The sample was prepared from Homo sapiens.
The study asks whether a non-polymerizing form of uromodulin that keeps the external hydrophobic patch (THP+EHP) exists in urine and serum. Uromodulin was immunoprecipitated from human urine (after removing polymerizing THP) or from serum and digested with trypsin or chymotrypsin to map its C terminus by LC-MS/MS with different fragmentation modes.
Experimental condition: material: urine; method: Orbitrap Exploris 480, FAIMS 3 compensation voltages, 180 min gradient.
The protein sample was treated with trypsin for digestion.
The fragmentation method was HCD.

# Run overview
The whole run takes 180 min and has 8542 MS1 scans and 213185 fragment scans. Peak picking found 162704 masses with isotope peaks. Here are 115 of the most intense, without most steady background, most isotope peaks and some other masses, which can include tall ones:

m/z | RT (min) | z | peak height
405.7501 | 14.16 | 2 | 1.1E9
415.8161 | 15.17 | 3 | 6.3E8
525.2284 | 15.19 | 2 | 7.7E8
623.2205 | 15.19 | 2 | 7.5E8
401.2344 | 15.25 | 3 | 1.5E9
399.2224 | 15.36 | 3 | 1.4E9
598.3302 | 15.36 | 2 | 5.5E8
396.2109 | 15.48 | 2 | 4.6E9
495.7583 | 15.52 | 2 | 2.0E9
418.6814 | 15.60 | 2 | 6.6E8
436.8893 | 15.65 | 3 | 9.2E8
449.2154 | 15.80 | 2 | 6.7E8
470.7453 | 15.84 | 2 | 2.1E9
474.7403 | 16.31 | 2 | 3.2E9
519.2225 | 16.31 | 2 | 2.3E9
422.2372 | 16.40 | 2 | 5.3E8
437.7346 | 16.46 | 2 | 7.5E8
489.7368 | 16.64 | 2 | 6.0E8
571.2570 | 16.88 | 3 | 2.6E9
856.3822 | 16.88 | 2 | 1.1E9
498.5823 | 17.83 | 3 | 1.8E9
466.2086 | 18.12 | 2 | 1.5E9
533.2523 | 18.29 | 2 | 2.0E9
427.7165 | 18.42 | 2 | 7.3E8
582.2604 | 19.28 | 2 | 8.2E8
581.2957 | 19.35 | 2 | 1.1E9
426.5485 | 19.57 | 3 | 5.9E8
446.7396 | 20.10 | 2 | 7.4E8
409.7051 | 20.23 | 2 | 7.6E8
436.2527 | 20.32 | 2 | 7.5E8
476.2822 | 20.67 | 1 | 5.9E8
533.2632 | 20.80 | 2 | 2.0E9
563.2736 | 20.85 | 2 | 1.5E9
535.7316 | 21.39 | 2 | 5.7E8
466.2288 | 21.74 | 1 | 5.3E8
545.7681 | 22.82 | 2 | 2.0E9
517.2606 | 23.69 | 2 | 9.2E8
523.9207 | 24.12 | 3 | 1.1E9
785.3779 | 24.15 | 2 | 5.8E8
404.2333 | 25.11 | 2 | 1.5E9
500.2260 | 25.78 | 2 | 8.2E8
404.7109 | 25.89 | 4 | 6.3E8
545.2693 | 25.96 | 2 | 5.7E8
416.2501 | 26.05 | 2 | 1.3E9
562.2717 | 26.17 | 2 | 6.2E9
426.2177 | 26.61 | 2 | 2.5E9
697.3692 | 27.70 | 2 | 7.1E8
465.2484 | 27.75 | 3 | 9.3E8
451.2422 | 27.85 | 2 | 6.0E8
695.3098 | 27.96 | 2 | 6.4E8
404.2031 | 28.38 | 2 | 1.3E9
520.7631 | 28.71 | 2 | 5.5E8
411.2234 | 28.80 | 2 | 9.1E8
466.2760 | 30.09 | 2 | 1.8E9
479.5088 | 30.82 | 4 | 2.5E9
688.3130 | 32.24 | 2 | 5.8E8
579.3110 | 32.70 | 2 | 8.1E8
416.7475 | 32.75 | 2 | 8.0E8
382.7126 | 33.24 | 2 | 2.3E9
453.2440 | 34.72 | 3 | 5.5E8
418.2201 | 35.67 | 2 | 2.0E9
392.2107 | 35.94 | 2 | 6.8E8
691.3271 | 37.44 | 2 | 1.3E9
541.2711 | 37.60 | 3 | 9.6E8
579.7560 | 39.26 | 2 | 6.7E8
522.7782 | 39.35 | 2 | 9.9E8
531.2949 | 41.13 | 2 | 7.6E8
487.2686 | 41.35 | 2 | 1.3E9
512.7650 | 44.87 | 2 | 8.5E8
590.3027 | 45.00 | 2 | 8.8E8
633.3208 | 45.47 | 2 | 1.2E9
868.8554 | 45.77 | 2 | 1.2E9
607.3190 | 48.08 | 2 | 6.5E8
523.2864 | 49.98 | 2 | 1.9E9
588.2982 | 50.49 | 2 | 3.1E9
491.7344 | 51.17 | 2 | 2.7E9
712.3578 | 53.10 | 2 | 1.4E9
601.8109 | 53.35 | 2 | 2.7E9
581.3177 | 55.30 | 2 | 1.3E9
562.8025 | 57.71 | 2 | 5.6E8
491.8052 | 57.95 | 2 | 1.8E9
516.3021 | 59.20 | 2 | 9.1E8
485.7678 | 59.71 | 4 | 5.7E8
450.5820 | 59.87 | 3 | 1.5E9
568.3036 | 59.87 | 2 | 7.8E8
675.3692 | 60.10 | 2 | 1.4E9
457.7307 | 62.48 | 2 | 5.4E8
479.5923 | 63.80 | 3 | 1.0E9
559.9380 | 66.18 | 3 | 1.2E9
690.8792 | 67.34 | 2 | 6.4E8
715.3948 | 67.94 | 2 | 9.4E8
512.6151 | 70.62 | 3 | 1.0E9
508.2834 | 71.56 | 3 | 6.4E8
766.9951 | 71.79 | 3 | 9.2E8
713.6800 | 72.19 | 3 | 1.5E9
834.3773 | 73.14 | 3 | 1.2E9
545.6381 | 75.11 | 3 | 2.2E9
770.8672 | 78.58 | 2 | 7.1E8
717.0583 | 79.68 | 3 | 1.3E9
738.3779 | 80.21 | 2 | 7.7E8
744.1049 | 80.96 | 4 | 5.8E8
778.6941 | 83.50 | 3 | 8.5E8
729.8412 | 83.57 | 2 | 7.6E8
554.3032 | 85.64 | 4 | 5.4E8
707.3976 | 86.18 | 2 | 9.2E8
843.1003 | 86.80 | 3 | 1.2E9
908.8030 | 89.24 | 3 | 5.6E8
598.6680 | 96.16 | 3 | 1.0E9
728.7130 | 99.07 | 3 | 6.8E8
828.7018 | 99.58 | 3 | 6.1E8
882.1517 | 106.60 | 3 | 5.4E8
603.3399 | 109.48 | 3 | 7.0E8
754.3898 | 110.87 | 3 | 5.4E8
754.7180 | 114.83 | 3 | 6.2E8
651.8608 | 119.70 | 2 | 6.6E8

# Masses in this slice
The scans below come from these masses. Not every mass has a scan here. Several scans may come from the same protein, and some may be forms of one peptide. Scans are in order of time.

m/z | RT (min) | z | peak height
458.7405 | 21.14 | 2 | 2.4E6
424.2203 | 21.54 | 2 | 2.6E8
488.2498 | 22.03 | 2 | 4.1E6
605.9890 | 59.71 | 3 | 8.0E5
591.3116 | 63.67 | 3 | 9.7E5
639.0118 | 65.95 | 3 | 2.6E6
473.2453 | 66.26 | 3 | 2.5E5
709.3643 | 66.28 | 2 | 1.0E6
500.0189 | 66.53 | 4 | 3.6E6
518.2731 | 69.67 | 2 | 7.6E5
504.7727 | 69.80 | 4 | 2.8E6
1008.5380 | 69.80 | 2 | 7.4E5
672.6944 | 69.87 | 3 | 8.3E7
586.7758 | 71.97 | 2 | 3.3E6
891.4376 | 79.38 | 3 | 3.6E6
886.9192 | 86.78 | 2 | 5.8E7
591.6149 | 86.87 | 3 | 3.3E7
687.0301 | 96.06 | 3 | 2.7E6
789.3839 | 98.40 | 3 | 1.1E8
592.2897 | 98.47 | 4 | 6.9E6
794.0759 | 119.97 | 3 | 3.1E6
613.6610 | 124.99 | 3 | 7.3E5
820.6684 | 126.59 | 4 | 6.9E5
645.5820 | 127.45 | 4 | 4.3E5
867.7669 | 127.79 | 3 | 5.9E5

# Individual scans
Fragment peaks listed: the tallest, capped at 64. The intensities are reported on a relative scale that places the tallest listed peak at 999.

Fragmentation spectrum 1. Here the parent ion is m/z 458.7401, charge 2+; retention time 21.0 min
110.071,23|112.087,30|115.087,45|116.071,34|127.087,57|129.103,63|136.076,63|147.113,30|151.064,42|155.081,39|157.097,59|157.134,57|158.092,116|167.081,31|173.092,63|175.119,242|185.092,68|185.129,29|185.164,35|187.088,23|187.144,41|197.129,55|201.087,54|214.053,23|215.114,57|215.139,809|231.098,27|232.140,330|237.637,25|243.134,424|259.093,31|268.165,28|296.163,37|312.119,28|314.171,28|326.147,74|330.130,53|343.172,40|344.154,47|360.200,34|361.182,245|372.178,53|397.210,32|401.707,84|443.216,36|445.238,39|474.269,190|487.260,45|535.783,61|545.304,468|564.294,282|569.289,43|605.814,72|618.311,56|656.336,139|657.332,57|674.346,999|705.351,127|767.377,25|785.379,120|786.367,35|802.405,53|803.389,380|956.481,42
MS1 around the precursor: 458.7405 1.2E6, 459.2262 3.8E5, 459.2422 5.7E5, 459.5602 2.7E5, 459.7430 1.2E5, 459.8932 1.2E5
Fragment ions:
immonium R-NH3: 112.087
IA-CO internal: 157.134
y1-NH3: 158.092
AE-CO internal: 173.092
y1: 175.119
IA internal: 185.129
AE internal: 201.087
y2-NH3: 215.114
a2: 215.139
EE-CO internal: 231.098
y2: 232.140
b2: 243.134
EE internal: 259.093
EIA-H2O internal: 296.163
EIA internal: 314.171
y3-H2O: 343.172
y3-NH3: 344.154
y3: 361.182
b3: 372.178
EEIA internal: 443.216
y5: 545.304
y6-H2O: 656.336
y6: 674.346
y7-H2O: 785.379
y7-NH3: 786.367
y7: 803.389
Candidate: IEEIAEGR
Chance of being right: 75%
Also possible: IEEAIEGR (confidence 20%)
These differ by one swap of neighbours.
Source protein: Phosphatidylinositol-3,5-bisphosphate 3-phosphatase MTMR3 (MTMR3, Q13615), if the peptide is right

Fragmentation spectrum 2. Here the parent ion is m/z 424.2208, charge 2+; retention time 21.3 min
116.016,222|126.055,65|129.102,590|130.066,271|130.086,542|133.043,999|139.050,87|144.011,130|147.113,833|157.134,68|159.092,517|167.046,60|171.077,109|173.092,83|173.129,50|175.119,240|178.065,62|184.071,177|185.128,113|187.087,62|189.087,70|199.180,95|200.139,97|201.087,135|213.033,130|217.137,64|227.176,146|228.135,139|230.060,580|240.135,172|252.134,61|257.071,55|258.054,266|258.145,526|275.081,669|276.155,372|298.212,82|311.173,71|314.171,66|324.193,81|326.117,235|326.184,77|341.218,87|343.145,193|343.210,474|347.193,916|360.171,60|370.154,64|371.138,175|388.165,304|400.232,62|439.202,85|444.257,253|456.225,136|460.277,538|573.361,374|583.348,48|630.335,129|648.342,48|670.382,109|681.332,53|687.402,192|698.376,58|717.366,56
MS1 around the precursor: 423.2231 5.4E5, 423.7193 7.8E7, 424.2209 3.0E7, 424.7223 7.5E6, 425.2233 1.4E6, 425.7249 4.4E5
Fragment ions:
y1-H2O: 129.102
y1-NH3: 130.086
a1: 133.043
y1: 147.113
LA-CO internal: 157.134
AE-CO internal: 173.092
LA internal: 185.128
LL-CO internal: 199.180
NL-CO internal: 200.139
AE internal: 201.087
LL internal: 227.176
NL internal: 228.135
b2-H2O: 257.071
b2-NH3: 258.054
y2-H2O: 258.145
b2: 275.081
y2: 276.155
LLA internal: 298.212
LAE internal: 314.171
NLL internal: 341.218
y3: 347.193
a3: 360.171
b3-H2O: 370.154
b3-NH3: 371.138
b3: 388.165
y4: 460.277
y5: 573.361
y6-NH3: 670.382
y6: 687.402
Candidate: C[Carbamidomethyl]NLLAEK
Chance of being right: 99%
Source protein: Alpha-2-HS-glycoprotein (AHSG, P02765)

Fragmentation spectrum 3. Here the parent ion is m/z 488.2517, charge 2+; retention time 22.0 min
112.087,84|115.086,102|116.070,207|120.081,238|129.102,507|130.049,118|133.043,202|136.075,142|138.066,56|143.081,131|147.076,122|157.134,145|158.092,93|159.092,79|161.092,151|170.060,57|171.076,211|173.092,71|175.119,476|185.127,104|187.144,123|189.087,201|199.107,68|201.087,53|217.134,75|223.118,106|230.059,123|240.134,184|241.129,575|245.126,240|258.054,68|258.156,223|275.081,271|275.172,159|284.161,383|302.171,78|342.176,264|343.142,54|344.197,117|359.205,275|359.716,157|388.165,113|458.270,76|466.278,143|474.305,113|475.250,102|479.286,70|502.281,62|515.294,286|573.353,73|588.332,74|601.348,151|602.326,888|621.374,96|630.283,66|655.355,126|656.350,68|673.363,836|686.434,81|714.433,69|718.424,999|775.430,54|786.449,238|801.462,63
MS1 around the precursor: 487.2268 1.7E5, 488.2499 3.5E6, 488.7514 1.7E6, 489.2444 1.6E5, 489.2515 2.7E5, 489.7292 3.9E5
Against scan 2, the neutral mass is about 128.06 Da heavier. Shared peaks include that scan's b2 and b3. Shifted by that mass: that scan's y1 to 275.172 (y2 here), y3 to 475.250 (y4 here), y4 to 588.332 (y5 here).
Fragment ions:
y1-NH3: 130.049
a1: 133.043
y1: 147.076
b2-NH3: 258.054
b2: 275.081
y2: 275.172
b3: 388.165
y4: 475.250
y5: 588.332
Candidate: C[Carbamidomethyl]NLLAEKQ
Chance of being right: 65%
Source protein: Alpha-2-HS-glycoprotein (AHSG, P02765), if the peptide is right

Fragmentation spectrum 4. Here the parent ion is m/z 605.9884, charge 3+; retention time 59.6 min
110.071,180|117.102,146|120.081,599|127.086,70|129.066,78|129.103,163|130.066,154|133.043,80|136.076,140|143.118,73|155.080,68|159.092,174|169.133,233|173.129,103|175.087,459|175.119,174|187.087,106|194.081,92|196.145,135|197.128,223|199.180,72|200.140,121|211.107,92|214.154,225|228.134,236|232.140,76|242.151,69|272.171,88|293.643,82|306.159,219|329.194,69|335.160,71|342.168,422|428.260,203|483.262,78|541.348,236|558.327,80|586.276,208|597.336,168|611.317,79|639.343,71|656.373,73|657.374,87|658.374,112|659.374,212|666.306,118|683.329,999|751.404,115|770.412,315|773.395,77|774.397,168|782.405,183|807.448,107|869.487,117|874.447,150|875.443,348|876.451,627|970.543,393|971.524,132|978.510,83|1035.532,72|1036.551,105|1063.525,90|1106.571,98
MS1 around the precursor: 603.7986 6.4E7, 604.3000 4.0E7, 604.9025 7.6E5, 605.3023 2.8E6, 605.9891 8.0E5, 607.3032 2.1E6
Fragment ions:
immonium C(cam): 133.043
y1: 175.119
a2: 200.140
b2-NH3: 211.107
b2: 228.134
y2: 232.140
y5++: 293.643
y3: 329.194
y6++: 342.168
y5: 586.276
b7: 639.343
y6-NH3: 666.306
y6: 683.329
y7: 782.405
y9: 978.510
y10: 1035.532
y11: 1106.571
Candidate: VQPSVGAAAGPVVPPC[Carbamidomethyl]PGR
Chance of being right: 99%
Source protein: Alpha-2-HS-glycoprotein (AHSG, P02765)

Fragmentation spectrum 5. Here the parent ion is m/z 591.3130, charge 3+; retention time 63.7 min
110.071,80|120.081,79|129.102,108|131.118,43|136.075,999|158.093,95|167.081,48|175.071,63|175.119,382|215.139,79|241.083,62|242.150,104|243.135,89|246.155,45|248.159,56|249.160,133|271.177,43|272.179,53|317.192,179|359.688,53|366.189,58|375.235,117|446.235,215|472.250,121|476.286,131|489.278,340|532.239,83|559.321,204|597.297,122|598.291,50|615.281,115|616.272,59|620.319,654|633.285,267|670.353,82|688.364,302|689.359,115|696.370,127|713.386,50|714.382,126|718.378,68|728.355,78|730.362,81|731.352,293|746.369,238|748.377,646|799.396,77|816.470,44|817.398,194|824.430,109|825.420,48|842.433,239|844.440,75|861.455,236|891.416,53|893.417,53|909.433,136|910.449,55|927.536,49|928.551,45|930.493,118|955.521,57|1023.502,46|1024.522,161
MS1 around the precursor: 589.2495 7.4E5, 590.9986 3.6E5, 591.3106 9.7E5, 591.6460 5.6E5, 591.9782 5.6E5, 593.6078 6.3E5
Fragment ions:
y1-NH3: 158.093
y1: 175.119
y2: 246.155
y3: 317.192
y4: 446.235
y5: 559.321
b5-H2O: 597.297
b5-NH3: 598.291
y6-H2O: 670.353
y6: 688.364
b6-H2O: 696.370
b6: 714.382
b14++: 799.396
y7: 817.398
b7-H2O: 824.430
b7-NH3: 825.420
b7: 842.433
y8: 930.493
b8: 955.521
Candidate: ESLREVQLEELEAAR
Chance of being right: 99%
Source protein: Galactokinase (GALK1, P51570)

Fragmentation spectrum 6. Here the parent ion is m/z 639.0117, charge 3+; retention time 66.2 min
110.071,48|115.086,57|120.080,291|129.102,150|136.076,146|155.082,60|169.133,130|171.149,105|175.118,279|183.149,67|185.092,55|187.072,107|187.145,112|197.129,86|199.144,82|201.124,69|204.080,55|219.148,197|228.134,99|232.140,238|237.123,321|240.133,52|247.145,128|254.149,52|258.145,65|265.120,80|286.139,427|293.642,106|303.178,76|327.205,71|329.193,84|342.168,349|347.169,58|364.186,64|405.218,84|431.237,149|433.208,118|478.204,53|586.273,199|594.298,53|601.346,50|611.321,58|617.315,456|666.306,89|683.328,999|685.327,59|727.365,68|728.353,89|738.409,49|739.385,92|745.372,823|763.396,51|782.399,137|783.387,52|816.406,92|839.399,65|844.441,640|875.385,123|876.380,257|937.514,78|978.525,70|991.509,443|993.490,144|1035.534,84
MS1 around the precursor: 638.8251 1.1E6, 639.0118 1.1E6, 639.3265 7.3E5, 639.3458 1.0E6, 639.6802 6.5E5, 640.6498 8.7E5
Relative to scan 4, this peptide measures about 99.07 Da heavier. Recurring here: that scan's y3, y5, y5++, y6, y6++, y7, y9 and y10. Shifted by that mass: that scan's b2 to 327.205 (b3 here), b7 to 738.409 (b8 here).
Fragment ions:
a2: 171.149
y1: 175.118
b2: 199.144
VGA internal: 228.134
y2: 232.140
GPV internal: 254.149
y5++: 293.642
b3: 327.205
y3: 329.193
y6++: 342.168
y5: 586.273
y6-NH3: 666.306
y6: 683.328
b8: 738.409
y7: 782.399
b11: 937.514
y9: 978.525
y10: 1035.534
Candidate: VVQPSVGAAAGPVVPPC[Carbamidomethyl]PGR
Chance of being right: 99%
Source protein: Alpha-2-HS-glycoprotein (AHSG, P02765)

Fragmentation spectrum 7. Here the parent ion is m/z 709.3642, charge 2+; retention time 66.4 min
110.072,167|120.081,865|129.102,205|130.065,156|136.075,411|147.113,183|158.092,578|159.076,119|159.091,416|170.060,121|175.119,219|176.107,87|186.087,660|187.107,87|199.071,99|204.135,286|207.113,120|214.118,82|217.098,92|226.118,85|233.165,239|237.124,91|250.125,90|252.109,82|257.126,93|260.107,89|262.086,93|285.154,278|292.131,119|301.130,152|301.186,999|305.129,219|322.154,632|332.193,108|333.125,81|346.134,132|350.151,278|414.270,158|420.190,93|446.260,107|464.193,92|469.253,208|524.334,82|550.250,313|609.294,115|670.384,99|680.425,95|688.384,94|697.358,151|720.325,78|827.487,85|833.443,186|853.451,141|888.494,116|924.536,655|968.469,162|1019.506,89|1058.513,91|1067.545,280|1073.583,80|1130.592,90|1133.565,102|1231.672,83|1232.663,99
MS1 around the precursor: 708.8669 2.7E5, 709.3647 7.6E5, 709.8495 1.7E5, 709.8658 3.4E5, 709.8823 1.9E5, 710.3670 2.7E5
Fragment ions:
y1-H2O: 129.102
immonium Y: 136.075
y1: 147.113
a2: 158.092
immonium W: 159.091
b2: 186.087
y2-NH3: 187.107
y2: 204.135
b3: 285.154
y3: 301.186
y4: 414.270
YQQ internal: 420.190
NWY internal: 464.193
y6: 670.384
y7: 833.443
y9: 1133.565
y10: 1232.663
Candidate: NAVNWYQQLPGK
Chance of being right: 99%
Source protein: Immunoglobulin lambda variable 1-36 (IGLV1-36, A0A0B4J1U3)

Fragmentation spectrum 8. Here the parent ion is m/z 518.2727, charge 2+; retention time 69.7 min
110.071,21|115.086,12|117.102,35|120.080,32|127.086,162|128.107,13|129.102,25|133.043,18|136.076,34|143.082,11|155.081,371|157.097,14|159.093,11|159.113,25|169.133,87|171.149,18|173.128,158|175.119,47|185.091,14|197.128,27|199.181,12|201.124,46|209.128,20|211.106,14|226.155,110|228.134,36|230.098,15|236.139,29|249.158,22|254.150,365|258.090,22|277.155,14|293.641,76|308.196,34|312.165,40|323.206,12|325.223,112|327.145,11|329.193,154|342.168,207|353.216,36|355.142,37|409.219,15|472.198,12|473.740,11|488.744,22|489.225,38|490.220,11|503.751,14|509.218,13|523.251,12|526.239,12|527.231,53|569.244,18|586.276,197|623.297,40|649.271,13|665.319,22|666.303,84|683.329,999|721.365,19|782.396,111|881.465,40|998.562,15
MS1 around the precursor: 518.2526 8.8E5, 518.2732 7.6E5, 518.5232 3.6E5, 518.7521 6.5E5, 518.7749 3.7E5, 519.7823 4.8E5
Against scan 4, this peptide measures about 780.41 Da lighter. The peaks in common include scan 4's y1, y3, y5, y5++, y6, y6++ and y7.
Fragment ions:
a2: 127.086
immonium C(cam): 133.043
b2: 155.081
PV-CO internal: 169.133
y1: 175.119
PV internal: 197.128
a3: 226.155
PC[Carbamidomethyl]-CO internal: 230.098
b3-H2O: 236.139
b3: 254.150
PC[Carbamidomethyl] internal: 258.090
y5++: 293.641
y3-NH3: 312.165
a4: 325.223
y3: 329.193
y6++: 342.168
b4: 353.216
PPC[Carbamidomethyl] internal: 355.142
y4-NH3: 472.198
y4: 489.225
PPC[Carbamidomethyl]PG internal: 509.218
y5-NH3: 569.244
y5: 586.276
y6-NH3: 666.303
y6: 683.329
y7: 782.396
y8: 881.465
Candidate: GPVVPPC[Carbamidomethyl]PGR
Chance of being right: 99%
Source protein: Alpha-2-HS-glycoprotein (AHSG, P02765)

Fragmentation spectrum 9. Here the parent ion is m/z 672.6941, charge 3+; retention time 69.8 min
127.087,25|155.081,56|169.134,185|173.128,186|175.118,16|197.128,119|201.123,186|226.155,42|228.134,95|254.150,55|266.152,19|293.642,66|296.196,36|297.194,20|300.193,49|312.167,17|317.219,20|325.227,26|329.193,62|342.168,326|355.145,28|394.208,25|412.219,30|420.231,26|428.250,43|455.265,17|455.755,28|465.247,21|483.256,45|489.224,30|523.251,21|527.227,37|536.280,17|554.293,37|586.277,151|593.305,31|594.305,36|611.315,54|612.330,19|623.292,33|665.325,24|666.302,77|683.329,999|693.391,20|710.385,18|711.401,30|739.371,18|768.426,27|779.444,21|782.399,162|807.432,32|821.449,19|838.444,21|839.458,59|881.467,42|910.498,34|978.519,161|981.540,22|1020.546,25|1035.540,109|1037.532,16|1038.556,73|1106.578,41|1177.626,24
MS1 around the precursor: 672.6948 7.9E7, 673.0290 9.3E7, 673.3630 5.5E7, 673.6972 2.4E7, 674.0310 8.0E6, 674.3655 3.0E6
Compared with scan 6, the neutral mass is about 101.05 Da heavier. Recurring here: scan 6's y3, y5, y5++, y6, y6++, y7, y9 and y10. Moved by the same mass: that scan's b2 to 300.193 (b3 here), b3 to 428.250 (b4 here), b8 to 839.458 (b9 here), b11 to 1038.556 (b12 here).
Fragment ions:
GP-CO internal: 127.087
GP internal: 155.081
PV-CO internal: 169.134
a2: 173.128
y1: 175.118
PV internal: 197.128
b2: 201.123
VQ internal: 228.134
GPV internal: 254.150
y5++: 293.642
PVV internal: 296.196
b3: 300.193
y3-NH3: 312.167
y3: 329.193
y6++: 342.168
PPC[Carbamidomethyl] internal: 355.145
VQPS internal: 412.219
b4: 428.250
PSVGAA internal: 483.256
y4: 489.224
y5: 586.277
b6: 612.330
y6-NH3: 666.302
y6: 683.329
b7-H2O: 693.391
b7: 711.401
b8: 768.426
y7: 782.399
b9-H2O: 821.449
b9: 839.458
y8: 881.467
b10: 910.498
y9: 978.519
b11: 981.540
b12-H2O: 1020.546
y10: 1035.540
b12: 1038.556
y11: 1106.578
y12: 1177.626
Candidate: TVVQPSVGAAAGPVVPPC[Carbamidomethyl]PGR
Chance of being right: 99%
Source protein: Alpha-2-HS-glycoprotein (AHSG, P02765)

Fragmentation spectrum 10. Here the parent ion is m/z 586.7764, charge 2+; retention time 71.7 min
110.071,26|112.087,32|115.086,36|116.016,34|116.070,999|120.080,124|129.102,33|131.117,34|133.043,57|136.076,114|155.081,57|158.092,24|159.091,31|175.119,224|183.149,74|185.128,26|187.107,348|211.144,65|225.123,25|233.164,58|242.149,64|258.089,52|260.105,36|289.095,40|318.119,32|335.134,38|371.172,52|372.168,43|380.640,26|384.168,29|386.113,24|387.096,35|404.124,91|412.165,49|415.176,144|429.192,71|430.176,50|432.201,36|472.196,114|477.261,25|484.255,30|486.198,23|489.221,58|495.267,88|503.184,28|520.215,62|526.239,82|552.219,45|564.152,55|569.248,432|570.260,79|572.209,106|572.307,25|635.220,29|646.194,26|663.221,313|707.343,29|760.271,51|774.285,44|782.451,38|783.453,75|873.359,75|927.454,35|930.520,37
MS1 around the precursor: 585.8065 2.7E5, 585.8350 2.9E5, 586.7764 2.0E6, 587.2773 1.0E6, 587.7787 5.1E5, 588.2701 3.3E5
Fragment ions:
y1: 116.070
immonium C(cam): 133.043
y2: 187.107
b2: 260.105
C[Carbamidomethyl]PL internal: 371.172
C[Carbamidomethyl]QD internal: 404.124
C[Carbamidomethyl]PLL internal: 484.255
DC[Carbamidomethyl]PL internal: 486.198
b4: 503.184
C[Carbamidomethyl]QDC[Carbamidomethyl] internal: 564.152
b5-NH3: 646.194
b5: 663.221
b6: 760.271
b7: 873.359
Candidate: VC[Carbamidomethyl]QDC[Carbamidomethyl]PLLAP
Chance of being right: 99%
Source protein: Alpha-2-HS-glycoprotein (AHSG, P02765)

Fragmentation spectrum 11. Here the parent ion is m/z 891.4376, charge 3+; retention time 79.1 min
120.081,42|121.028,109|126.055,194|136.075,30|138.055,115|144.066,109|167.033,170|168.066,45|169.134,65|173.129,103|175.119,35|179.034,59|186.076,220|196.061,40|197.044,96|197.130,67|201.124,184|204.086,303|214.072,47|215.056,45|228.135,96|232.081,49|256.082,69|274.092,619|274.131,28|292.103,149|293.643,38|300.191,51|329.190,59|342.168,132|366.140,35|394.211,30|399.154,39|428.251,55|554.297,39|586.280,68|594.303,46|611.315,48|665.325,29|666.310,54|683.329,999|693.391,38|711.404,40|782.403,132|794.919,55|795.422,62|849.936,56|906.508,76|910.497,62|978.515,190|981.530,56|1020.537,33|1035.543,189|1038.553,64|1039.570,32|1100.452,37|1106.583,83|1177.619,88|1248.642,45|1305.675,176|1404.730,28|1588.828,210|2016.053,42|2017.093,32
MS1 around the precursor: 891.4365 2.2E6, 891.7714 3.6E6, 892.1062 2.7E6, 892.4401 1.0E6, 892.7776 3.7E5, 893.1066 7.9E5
Fragment ions:
HexNAc fragment: 138.055
HexNAc fragment: 144.066
HexNAc-2H2O: 168.066
PV-CO internal: 169.134
a2: 173.129
y1: 175.119
HexNAc-H2O: 186.076
PV internal: 197.130
b2: 201.124
HexNAc: 204.086
VQ internal: 228.135
NeuAc-H2O: 274.092
NeuAc: 292.103
y5++: 293.643
b3: 300.191
y3: 329.190
y6++: 342.168
HexHexNAc: 366.140
b4: 428.251
y5: 586.280
y6-NH3: 666.310
y6: 683.329
b7-H2O: 693.391
b7: 711.404
y7: 782.403
y17++: 794.919
y17++ isotope: 795.422
y18-H2O++: 849.936
b10: 910.497
y9: 978.515
b11: 981.530
b12-H2O: 1020.537
y10: 1035.543
b12: 1038.553
y11: 1106.583
y12: 1177.619
y13: 1248.642
y14: 1305.675
y15: 1404.730
y17: 1588.828
Y0: 2016.053
Candidate: TVVQPSVGAAAGPVVPPC[Carbamidomethyl]PGR + O-linked sugar of composition HexNAc1Hex1NeuAc1 (+656.228 Da) (site open)
Chance of being right: 90%
Source protein: Alpha-2-HS-glycoprotein (AHSG, P02765)

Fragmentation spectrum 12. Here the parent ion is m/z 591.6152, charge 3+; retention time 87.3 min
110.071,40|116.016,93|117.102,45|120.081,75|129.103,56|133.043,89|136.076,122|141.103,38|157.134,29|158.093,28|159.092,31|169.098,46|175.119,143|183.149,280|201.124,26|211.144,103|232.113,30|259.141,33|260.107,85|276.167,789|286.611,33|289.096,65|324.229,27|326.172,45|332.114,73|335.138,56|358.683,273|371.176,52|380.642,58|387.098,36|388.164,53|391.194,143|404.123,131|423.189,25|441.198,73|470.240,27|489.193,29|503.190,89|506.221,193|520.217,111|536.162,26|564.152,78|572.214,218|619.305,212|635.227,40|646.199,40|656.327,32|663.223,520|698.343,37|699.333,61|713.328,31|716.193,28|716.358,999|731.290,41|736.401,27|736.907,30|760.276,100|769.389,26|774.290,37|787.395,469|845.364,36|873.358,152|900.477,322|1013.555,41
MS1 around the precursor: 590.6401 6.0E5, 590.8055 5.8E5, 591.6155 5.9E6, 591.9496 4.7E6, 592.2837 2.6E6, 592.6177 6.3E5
Compared with scan 10, this peptide measures about 600.29 Da heavier. Recurring here: scan 10's b2, b4, b5, b6 and b7. Shifted by that mass: scan 10's y1 to 716.358 (y6 here), y2 to 787.395 (y7 here).
Fragment ions:
immonium C(cam): 133.043
AP-CO internal: 141.103
y1-NH3: 158.093
AP internal: 169.098
y1: 175.119
PL-CO internal: 183.149
PL internal: 211.144
a2: 232.113
y2-NH3: 259.141
b2: 260.107
y2: 276.167
C[Carbamidomethyl]Q internal: 289.096
PLL internal: 324.229
PLN[Deamidated] internal: 326.172
y6++: 358.683
C[Carbamidomethyl]PL internal: 371.176
b3: 388.164
y3: 391.194
C[Carbamidomethyl]QD internal: 404.123
PLN[Deamidated]D internal: 441.198
y4-NH3: 489.193
b4: 503.190
y4: 506.221
C[Carbamidomethyl]QDC[Carbamidomethyl] internal: 564.152
y5: 619.305
a5: 635.227
b5-NH3: 646.199
b5: 663.223
y6-H2O: 698.343
y6-NH3: 699.333
y6: 716.358
b6: 760.276
y7-H2O: 769.389
y7: 787.395
a7: 845.364
b7: 873.358
y8: 900.477
y9: 1013.555
Candidate: VC[Carbamidomethyl]QDC[Carbamidomethyl]PLLAPLN[Deamidated]DTR
Chance of being right: 99%
Source protein: Alpha-2-HS-glycoprotein (AHSG, P02765)

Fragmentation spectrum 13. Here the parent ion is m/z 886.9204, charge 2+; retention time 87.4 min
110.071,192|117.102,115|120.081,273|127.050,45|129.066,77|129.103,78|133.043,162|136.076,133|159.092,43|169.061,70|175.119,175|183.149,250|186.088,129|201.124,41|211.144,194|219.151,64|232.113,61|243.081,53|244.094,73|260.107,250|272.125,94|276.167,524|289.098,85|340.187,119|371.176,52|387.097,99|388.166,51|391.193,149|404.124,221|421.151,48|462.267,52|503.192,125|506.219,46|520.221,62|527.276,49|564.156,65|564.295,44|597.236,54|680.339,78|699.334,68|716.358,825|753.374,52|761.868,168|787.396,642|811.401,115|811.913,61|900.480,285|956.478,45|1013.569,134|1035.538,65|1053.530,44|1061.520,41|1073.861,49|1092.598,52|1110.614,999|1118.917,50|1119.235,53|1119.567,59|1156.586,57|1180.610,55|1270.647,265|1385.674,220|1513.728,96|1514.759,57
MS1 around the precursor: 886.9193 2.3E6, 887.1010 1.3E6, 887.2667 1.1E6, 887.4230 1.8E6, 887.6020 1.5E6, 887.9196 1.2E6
Same neutral mass as scan 12, at another charge and at about the same time. Recurring here: scan 12's y1, y2, y3, y4, y6, y7, y8 and y9.
Fragment ions:
immonium C(cam): 133.043
y1: 175.119
PL-CO internal: 183.149
PL internal: 211.144
a2: 232.113
QD internal: 244.094
b2: 260.107
y2: 276.167
C[Carbamidomethyl]Q internal: 289.098
C[Carbamidomethyl]PL internal: 371.176
b3: 388.166
y3: 391.193
C[Carbamidomethyl]QD internal: 404.124
b4: 503.192
y4: 506.219
C[Carbamidomethyl]QDC[Carbamidomethyl] internal: 564.156
y6-NH3: 699.334
y6: 716.358
y7: 787.396
y8: 900.480
y9: 1013.569
y10-H2O: 1092.598
y10: 1110.614
y11: 1270.647
y12: 1385.674
y13: 1513.728
Candidate: VC[Carbamidomethyl]QDC[Carbamidomethyl]PLLAPLN[Deamidated]DTR
Chance of being right: 99%
Source protein: Alpha-2-HS-glycoprotein (AHSG, P02765)

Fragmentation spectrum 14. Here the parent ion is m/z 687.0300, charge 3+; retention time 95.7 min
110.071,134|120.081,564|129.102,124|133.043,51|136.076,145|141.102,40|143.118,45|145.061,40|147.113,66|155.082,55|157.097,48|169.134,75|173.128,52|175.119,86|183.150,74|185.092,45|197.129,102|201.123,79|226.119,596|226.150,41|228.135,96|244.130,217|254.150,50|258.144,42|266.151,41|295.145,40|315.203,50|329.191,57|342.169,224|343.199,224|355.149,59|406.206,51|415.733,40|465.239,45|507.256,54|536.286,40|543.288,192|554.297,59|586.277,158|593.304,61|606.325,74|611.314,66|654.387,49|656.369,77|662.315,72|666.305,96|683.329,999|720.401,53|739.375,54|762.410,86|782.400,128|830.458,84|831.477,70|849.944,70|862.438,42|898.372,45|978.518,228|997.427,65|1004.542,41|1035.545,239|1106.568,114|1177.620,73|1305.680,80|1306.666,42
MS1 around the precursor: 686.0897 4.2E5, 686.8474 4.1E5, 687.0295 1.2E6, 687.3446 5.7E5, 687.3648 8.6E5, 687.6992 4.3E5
Against scan 9, the neutral mass is about 43.01 Da heavier. Recurring here: scan 9's y5, y6, y6++, y7, y9, y10, y11 and y12. Shifted by that mass: that scan's b2 to 244.130, b3 to 343.199.
Fragment ions:
VG-CO internal: 129.102
immonium C(cam): 133.043
b1: 145.061
GP internal: 155.082
VG internal: 157.097
PV-CO internal: 169.134
y1: 175.119
PS internal: 185.092
PV internal: 197.129
b2-H2O: 226.119
VQ internal: 228.135
b2: 244.130
GPV internal: 254.150
a3: 315.203
y3: 329.191
y6++: 342.169
b3: 343.199
y5: 586.277
y6-NH3: 666.305
y6: 683.329
y7: 782.400
y18-H2O++: 849.944
y9: 978.518
y10: 1035.545
y11: 1106.568
y12: 1177.620
y14: 1305.680
Candidate: [Carbamyl]-TVVQPSVGAAAGPVVPPC[Carbamidomethyl]PGR
Chance of being right: 90%
Source protein: Alpha-2-HS-glycoprotein (AHSG, P02765)

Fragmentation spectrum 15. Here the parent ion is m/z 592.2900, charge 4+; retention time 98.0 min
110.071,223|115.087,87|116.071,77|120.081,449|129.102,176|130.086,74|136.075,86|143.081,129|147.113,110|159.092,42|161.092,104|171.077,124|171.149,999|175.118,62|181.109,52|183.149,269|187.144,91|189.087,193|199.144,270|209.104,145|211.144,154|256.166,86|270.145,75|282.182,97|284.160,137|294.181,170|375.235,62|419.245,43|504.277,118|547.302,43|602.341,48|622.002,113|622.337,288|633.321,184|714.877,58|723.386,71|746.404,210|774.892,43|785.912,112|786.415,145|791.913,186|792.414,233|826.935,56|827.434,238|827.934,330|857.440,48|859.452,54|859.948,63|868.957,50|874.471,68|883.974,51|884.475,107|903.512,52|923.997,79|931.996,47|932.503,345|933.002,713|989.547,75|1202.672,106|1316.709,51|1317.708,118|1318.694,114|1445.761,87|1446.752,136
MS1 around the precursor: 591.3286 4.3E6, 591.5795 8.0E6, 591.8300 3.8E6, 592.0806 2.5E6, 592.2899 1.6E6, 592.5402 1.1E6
Fragment ions:
a2: 115.087
immonium F: 120.081
b2: 143.081
y1: 175.118
b3: 256.166
y3: 375.235
y4: 504.277
y5: 633.321
y6: 746.404
y7-NH3: 857.440
Candidate: AALAAFNAQNN[Deamidated]GSNFQLEEISR
Chance of being right: 55%
Also possible: AALAAFN[Deamidated]AQNNGSNFQLEEISR (confidence 10%); AALAAFNAQN[Deamidated]NGSNFQLEEISR (confidence 10%); AALAAFNAQNNGSN[Deamidated]FQLEEISR (confidence 10%)
Source protein: Alpha-2-HS-glycoprotein (AHSG, P02765)

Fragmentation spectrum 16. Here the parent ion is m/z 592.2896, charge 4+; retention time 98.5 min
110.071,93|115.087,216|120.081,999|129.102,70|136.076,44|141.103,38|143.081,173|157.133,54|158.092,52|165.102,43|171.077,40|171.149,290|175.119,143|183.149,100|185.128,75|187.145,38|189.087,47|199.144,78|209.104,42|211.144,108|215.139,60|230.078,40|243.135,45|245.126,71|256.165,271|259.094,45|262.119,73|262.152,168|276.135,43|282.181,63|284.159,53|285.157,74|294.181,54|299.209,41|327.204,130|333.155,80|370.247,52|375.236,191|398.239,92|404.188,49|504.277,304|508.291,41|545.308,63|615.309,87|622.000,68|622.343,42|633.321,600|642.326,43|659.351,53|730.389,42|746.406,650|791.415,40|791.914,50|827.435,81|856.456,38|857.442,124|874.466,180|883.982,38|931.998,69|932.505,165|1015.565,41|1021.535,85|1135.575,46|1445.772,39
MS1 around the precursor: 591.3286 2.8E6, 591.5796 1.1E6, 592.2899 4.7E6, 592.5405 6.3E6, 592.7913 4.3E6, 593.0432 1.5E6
Fragment ions:
a2: 115.087
immonium F: 120.081
b2: 143.081
AL-CO internal: 157.133
y1-NH3: 158.092
y1: 175.119
AL internal: 185.128
LE-CO internal: 215.139
NN[Deamidated] internal: 230.078
LE internal: 243.135
y2-NH3: 245.126
b3: 256.165
EE internal: 259.094
FN internal: 262.119
y2: 262.152
FQ internal: 276.135
a4: 299.209
b4: 327.204
AFN internal: 333.155
a5: 370.247
y3: 375.236
b5: 398.239
y4: 504.277
b6: 545.308
y5-H2O: 615.309
y5: 633.321
b7-NH3: 642.326
b7: 659.351
b8: 730.389
y6: 746.406
y7-H2O: 856.456
y7-NH3: 857.442
y7: 874.466
y8: 1021.535
y9: 1135.575
Candidate: AALAAFNAQNN[Deamidated]GSNFQLEEISR
Chance of being right: 70%
Also possible: AALAAFNAQN[Deamidated]NGSNFQLEEISR (confidence 15%)
Source protein: Alpha-2-HS-glycoprotein (AHSG, P02765)

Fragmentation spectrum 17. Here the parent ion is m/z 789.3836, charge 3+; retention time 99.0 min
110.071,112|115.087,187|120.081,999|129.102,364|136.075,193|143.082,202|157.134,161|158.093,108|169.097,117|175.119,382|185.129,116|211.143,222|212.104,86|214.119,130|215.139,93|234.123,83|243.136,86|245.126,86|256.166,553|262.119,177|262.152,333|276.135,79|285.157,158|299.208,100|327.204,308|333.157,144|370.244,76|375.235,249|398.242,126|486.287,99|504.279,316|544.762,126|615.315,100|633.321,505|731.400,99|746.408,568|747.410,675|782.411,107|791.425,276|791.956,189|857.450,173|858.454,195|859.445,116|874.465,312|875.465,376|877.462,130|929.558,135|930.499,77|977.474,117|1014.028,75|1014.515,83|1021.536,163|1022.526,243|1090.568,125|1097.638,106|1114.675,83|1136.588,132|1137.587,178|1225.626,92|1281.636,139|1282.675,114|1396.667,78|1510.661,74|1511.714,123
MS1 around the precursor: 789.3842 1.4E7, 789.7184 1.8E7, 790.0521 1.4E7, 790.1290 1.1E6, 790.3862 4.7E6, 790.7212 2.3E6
Fragment ions:
a2: 115.087
immonium F: 120.081
b2: 143.082
AL-CO internal: 157.134
y1-NH3: 158.093
y1: 175.119
AL internal: 185.129
LE-CO internal: 215.139
FN-CO internal: 234.123
LE internal: 243.136
y2-NH3: 245.126
b3: 256.166
FN internal: 262.119
y2: 262.152
FQ internal: 276.135
a4: 299.208
b4: 327.204
AFN internal: 333.157
a5: 370.244
y3: 375.235
b5: 398.242
y4: 504.279
y5-H2O: 615.315
y5: 633.321
y6: 746.408
b9: 858.454
y7: 874.465
y8: 1021.536
Candidate: AALAAFNAQNN[Deamidated]GSNFQLEEISR
Chance of being right: 65%
Also possible: AALAAFNAQN[Deamidated]NGSNFQLEEISR (confidence 10%); AALAAFNAQNNGSN[Deamidated]FQLEEISR (confidence 10%); AALAAFN[Deamidated]AQNNGSNFQLEEISR (confidence 10%)
Same sequence; the site is what is uncertain.
Source protein: Alpha-2-HS-glycoprotein (AHSG, P02765)

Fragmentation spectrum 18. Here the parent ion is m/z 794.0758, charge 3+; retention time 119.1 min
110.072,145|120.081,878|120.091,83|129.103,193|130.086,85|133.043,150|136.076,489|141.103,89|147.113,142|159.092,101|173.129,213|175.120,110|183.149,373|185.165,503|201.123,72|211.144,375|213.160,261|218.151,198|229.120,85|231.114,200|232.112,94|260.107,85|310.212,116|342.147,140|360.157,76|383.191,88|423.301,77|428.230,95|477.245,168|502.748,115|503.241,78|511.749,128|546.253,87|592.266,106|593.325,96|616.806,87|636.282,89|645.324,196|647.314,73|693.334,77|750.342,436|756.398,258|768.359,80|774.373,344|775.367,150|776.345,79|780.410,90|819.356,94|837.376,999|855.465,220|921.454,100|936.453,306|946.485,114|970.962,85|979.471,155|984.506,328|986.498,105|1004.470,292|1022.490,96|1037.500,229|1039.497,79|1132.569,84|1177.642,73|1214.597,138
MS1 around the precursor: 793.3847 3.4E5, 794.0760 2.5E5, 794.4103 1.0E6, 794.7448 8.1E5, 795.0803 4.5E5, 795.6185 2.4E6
Fragment ions:
immonium F: 120.081
y1-H2O: 129.103
y1-NH3: 130.086
immonium C(cam): 133.043
immonium Y: 136.076
y1: 147.113
PL-CO internal: 183.149
a2: 185.165
y2-NH3: 201.123
PL internal: 211.144
b2: 213.160
y2: 218.151
VE internal: 229.120
C[Carbamidomethyl]V-CO internal: 232.112
C[Carbamidomethyl]V internal: 260.107
b3: 310.212
PPST internal: 383.191
b4: 423.301
y4: 477.245
y5: 592.266
PPSTYV internal: 645.324
y6: 693.334
y7: 750.342
y8-H2O: 819.356
y8: 837.376
y9: 936.453
y18-NH3++: 970.962
y18++: 979.471
y10: 1037.500
Candidate: LVPLPPSTYVEFTVSGTDC[Carbamidomethyl]VAK
Chance of being right: 99%
Source protein: Alpha-2-HS-glycoprotein (AHSG, P02765)

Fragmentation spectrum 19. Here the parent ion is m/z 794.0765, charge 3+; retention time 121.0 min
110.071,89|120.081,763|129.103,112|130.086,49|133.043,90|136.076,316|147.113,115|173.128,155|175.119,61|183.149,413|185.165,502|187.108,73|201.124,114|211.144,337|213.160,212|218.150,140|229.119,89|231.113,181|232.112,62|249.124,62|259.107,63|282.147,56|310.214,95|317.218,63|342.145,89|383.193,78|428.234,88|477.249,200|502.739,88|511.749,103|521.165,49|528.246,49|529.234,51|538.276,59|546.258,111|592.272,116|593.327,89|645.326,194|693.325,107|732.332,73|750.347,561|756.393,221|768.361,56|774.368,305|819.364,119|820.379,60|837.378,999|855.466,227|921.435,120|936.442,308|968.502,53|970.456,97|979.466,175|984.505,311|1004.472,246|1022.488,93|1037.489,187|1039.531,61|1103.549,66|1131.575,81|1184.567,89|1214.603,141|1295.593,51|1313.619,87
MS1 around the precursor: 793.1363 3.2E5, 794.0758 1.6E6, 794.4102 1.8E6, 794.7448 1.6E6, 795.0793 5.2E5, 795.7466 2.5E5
The same precursor as scan 18, but 2 min later. The peaks in common include that scan's y4, y5, y6, y7, y8, y9, y10 and y18++.
Fragment ions:
immonium F: 120.081
y1-H2O: 129.103
y1-NH3: 130.086
immonium C(cam): 133.043
immonium Y: 136.076
y1: 147.113
PL-CO internal: 183.149
a2: 185.165
VS internal: 187.108
y2-NH3: 201.124
PL internal: 211.144
b2: 213.160
y2: 218.150
VE internal: 229.119
FT-H2O internal: 231.113
FT internal: 249.124
PPS internal: 282.147
b3: 310.214
y3: 317.218
PPST internal: 383.193
y4: 477.249
PPSTY internal: 546.258
y5: 592.272
PLPPST internal: 593.327
PPSTYV internal: 645.326
y6: 693.325
y7-H2O: 732.332
y7: 750.347
y8-H2O: 819.364
y8: 837.378
y9: 936.442
y18-H2O++: 970.456
y18++: 979.466
y10: 1037.489
y11: 1184.567
y12-H2O: 1295.593
y12: 1313.619
Candidate: LVPLPPSTYVEFTVSGTDC[Carbamidomethyl]VAK
Chance of being right: 99%
Source protein: Alpha-2-HS-glycoprotein (AHSG, P02765)

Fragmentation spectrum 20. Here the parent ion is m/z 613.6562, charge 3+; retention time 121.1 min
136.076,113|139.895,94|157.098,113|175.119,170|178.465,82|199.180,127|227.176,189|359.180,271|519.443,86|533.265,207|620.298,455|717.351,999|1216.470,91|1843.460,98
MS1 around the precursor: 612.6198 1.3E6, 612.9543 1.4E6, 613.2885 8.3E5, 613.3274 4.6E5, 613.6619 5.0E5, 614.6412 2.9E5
Fragment ions:
immonium Y: 136.076
GV internal: 157.098
y1: 175.119
a2: 199.180
b2: 227.176
y7++: 359.180
y5: 533.265
y6: 620.298
y7: 717.351
Candidate: LLIYYDDLLPSGVSDR
Chance of being right: 90%
Source protein: Immunoglobulin lambda variable 1-36 (IGLV1-36, A0A0B4J1U3)

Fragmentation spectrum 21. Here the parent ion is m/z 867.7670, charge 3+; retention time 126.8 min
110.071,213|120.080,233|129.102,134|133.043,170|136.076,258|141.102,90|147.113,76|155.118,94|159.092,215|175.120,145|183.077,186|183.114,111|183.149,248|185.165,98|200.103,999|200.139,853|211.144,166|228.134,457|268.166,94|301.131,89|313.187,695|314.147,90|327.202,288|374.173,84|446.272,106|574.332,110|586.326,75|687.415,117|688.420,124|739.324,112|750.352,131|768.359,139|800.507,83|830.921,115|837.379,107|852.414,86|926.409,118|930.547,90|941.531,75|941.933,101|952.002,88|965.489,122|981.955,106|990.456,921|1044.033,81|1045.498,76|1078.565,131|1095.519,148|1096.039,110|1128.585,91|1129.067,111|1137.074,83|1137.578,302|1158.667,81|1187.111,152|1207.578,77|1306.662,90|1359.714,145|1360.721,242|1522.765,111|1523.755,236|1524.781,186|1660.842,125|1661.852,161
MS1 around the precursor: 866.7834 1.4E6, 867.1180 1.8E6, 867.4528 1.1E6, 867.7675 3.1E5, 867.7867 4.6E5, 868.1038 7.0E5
Fragment ions: no assignments
Candidate: no peptide assigned

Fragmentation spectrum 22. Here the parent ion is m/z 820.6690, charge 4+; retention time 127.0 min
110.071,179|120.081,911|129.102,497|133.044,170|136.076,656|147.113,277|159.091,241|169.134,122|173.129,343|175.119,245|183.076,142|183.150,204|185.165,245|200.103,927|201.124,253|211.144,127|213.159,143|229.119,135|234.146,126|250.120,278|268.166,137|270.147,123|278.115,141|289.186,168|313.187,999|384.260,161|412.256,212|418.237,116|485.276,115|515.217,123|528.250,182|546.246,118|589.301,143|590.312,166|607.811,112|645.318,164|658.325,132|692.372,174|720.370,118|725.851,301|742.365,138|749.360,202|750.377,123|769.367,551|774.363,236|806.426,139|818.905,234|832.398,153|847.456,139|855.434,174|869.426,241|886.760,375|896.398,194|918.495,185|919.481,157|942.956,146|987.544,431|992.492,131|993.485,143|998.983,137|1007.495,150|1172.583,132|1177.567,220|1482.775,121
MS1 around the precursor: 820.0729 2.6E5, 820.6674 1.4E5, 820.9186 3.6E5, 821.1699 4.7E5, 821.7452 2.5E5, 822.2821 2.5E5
Fragment ions:
immonium F: 120.081
y1-H2O: 129.102
immonium C(cam): 133.044
immonium Y: 136.076
y1: 147.113
b2-NH3: 183.076
PL-CO internal: 183.150
LV-CO internal: 185.165
b2: 200.103
y2-NH3: 201.124
PL internal: 211.144
LV internal: 213.159
VE internal: 229.119
y3: 289.186
b3: 313.187
a4: 384.260
b4: 412.256
y4: 418.237
y11++: 589.301
y6: 590.312
y14++: 725.851
y15++: 769.367
y16++: 818.905
y8: 847.456
y17++: 869.426
y25+++: 886.760
y9: 918.495
y18++: 942.956
b10-NH3: 987.544
y19++: 1007.495
y11: 1177.567
Candidate: AQLVPLPPSTYVEFTVSGTDC[Carbamidomethyl]VAKEATEAAK
Chance of being right: 99%
Source protein: Alpha-2-HS-glycoprotein (AHSG, P02765)

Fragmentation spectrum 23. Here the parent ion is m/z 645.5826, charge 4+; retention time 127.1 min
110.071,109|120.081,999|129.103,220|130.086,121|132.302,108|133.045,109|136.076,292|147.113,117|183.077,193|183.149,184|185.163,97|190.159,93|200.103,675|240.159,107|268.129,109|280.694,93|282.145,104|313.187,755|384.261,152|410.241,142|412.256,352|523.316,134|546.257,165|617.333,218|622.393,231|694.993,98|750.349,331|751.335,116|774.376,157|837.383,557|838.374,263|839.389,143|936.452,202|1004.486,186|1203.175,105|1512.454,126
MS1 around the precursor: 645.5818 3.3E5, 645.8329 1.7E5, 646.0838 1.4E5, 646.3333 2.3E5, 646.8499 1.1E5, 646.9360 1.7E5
Compared with scan 19, the neutral mass is about 199.09 Da heavier. The peaks in common include that scan's y1, y7, y8 and y9. Moved by the same mass: scan 19's b2 to 412.256 (b4 here).
Fragment ions:
immonium F: 120.081
y1-H2O: 129.103
y1-NH3: 130.086
immonium C(cam): 133.045
immonium Y: 136.076
y1: 147.113
b2-NH3: 183.077
b2: 200.103
PPS internal: 282.145
b3: 313.187
a4: 384.261
b4: 412.256
PPSTY internal: 546.257
b6: 622.393
y7: 750.349
y8: 837.383
y9: 936.452
Candidate: AQLVPLPPSTYVEFTVSGTDC[Carbamidomethyl]VAK
Chance of being right: 90%
Source protein: Alpha-2-HS-glycoprotein (AHSG, P02765)

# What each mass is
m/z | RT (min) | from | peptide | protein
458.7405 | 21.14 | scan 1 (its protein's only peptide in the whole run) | IEEIAEGR (uncertain) | MTMR3, if the peptide is right (rests on one peptide)
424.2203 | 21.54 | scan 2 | C[Carbamidomethyl]NLLAEK | AHSG
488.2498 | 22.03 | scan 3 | C[Carbamidomethyl]NLLAEKQ (uncertain) | AHSG, if the peptide is right
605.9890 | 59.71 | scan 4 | VQPSVGAAAGPVVPPC[Carbamidomethyl]PGR | AHSG
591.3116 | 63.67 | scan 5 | ESLREVQLEELEAAR | GALK1
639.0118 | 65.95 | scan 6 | VVQPSVGAAAGPVVPPC[Carbamidomethyl]PGR | AHSG
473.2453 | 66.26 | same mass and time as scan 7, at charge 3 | NAVNWYQQLPGK | IGLV1-36
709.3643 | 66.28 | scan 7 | NAVNWYQQLPGK | IGLV1-36
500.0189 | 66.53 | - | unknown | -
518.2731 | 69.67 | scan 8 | GPVVPPC[Carbamidomethyl]PGR | AHSG
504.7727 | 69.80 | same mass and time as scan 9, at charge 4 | TVVQPSVGAAAGPVVPPC[Carbamidomethyl]PGR | AHSG
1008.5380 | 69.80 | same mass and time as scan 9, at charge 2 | TVVQPSVGAAAGPVVPPC[Carbamidomethyl]PGR | AHSG
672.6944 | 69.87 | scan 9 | TVVQPSVGAAAGPVVPPC[Carbamidomethyl]PGR | AHSG
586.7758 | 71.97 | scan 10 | VC[Carbamidomethyl]QDC[Carbamidomethyl]PLLAP | AHSG
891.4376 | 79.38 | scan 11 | TVVQPSVGAAAGPVVPPC[Carbamidomethyl]PGR and O-linked sugar of composition HexNAc1Hex1NeuAc1 (+656.228 Da), position not fixed by the fragments | AHSG
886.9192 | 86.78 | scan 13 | VC[Carbamidomethyl]QDC[Carbamidomethyl]PLLAPLN[Deamidated]DTR | AHSG
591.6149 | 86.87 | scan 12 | VC[Carbamidomethyl]QDC[Carbamidomethyl]PLLAPLN[Deamidated]DTR | AHSG
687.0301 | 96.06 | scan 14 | [Carbamyl]-TVVQPSVGAAAGPVVPPC[Carbamidomethyl]PGR | AHSG
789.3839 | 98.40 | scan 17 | AALAAFNAQNN[Deamidated]GSNFQLEEISR (site uncertain) | AHSG
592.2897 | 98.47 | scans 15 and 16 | AALAAFNAQNN[Deamidated]GSNFQLEEISR (uncertain) | AHSG
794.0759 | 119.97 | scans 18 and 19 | LVPLPPSTYVEFTVSGTDC[Carbamidomethyl]VAK | AHSG
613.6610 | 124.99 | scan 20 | LLIYYDDLLPSGVSDR | IGLV1-36
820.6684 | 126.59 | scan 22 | AQLVPLPPSTYVEFTVSGTDC[Carbamidomethyl]VAKEATEAAK | AHSG
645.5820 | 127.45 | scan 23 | AQLVPLPPSTYVEFTVSGTDC[Carbamidomethyl]VAK | AHSG
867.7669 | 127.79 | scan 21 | unknown | -

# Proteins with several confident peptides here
- Scans 2, 4, 6, 8, 9, 10, 11, 12, 13, 14, 15, 16, 17, 18, 19, 22 and 23: 11 peptides of Alpha-2-HS-glycoprotein (AHSG, P02765). These scans cover residues 145-159, 166-225 and 341-361 of its 367 residues. Scan 3 may belong here too.
- Scans 7 and 20: 2 peptides of Immunoglobulin lambda variable 1-36 (IGLV1-36, A0A0B4J1U3). These scans cover residues 51-62 and 66-81 of its 117 residues.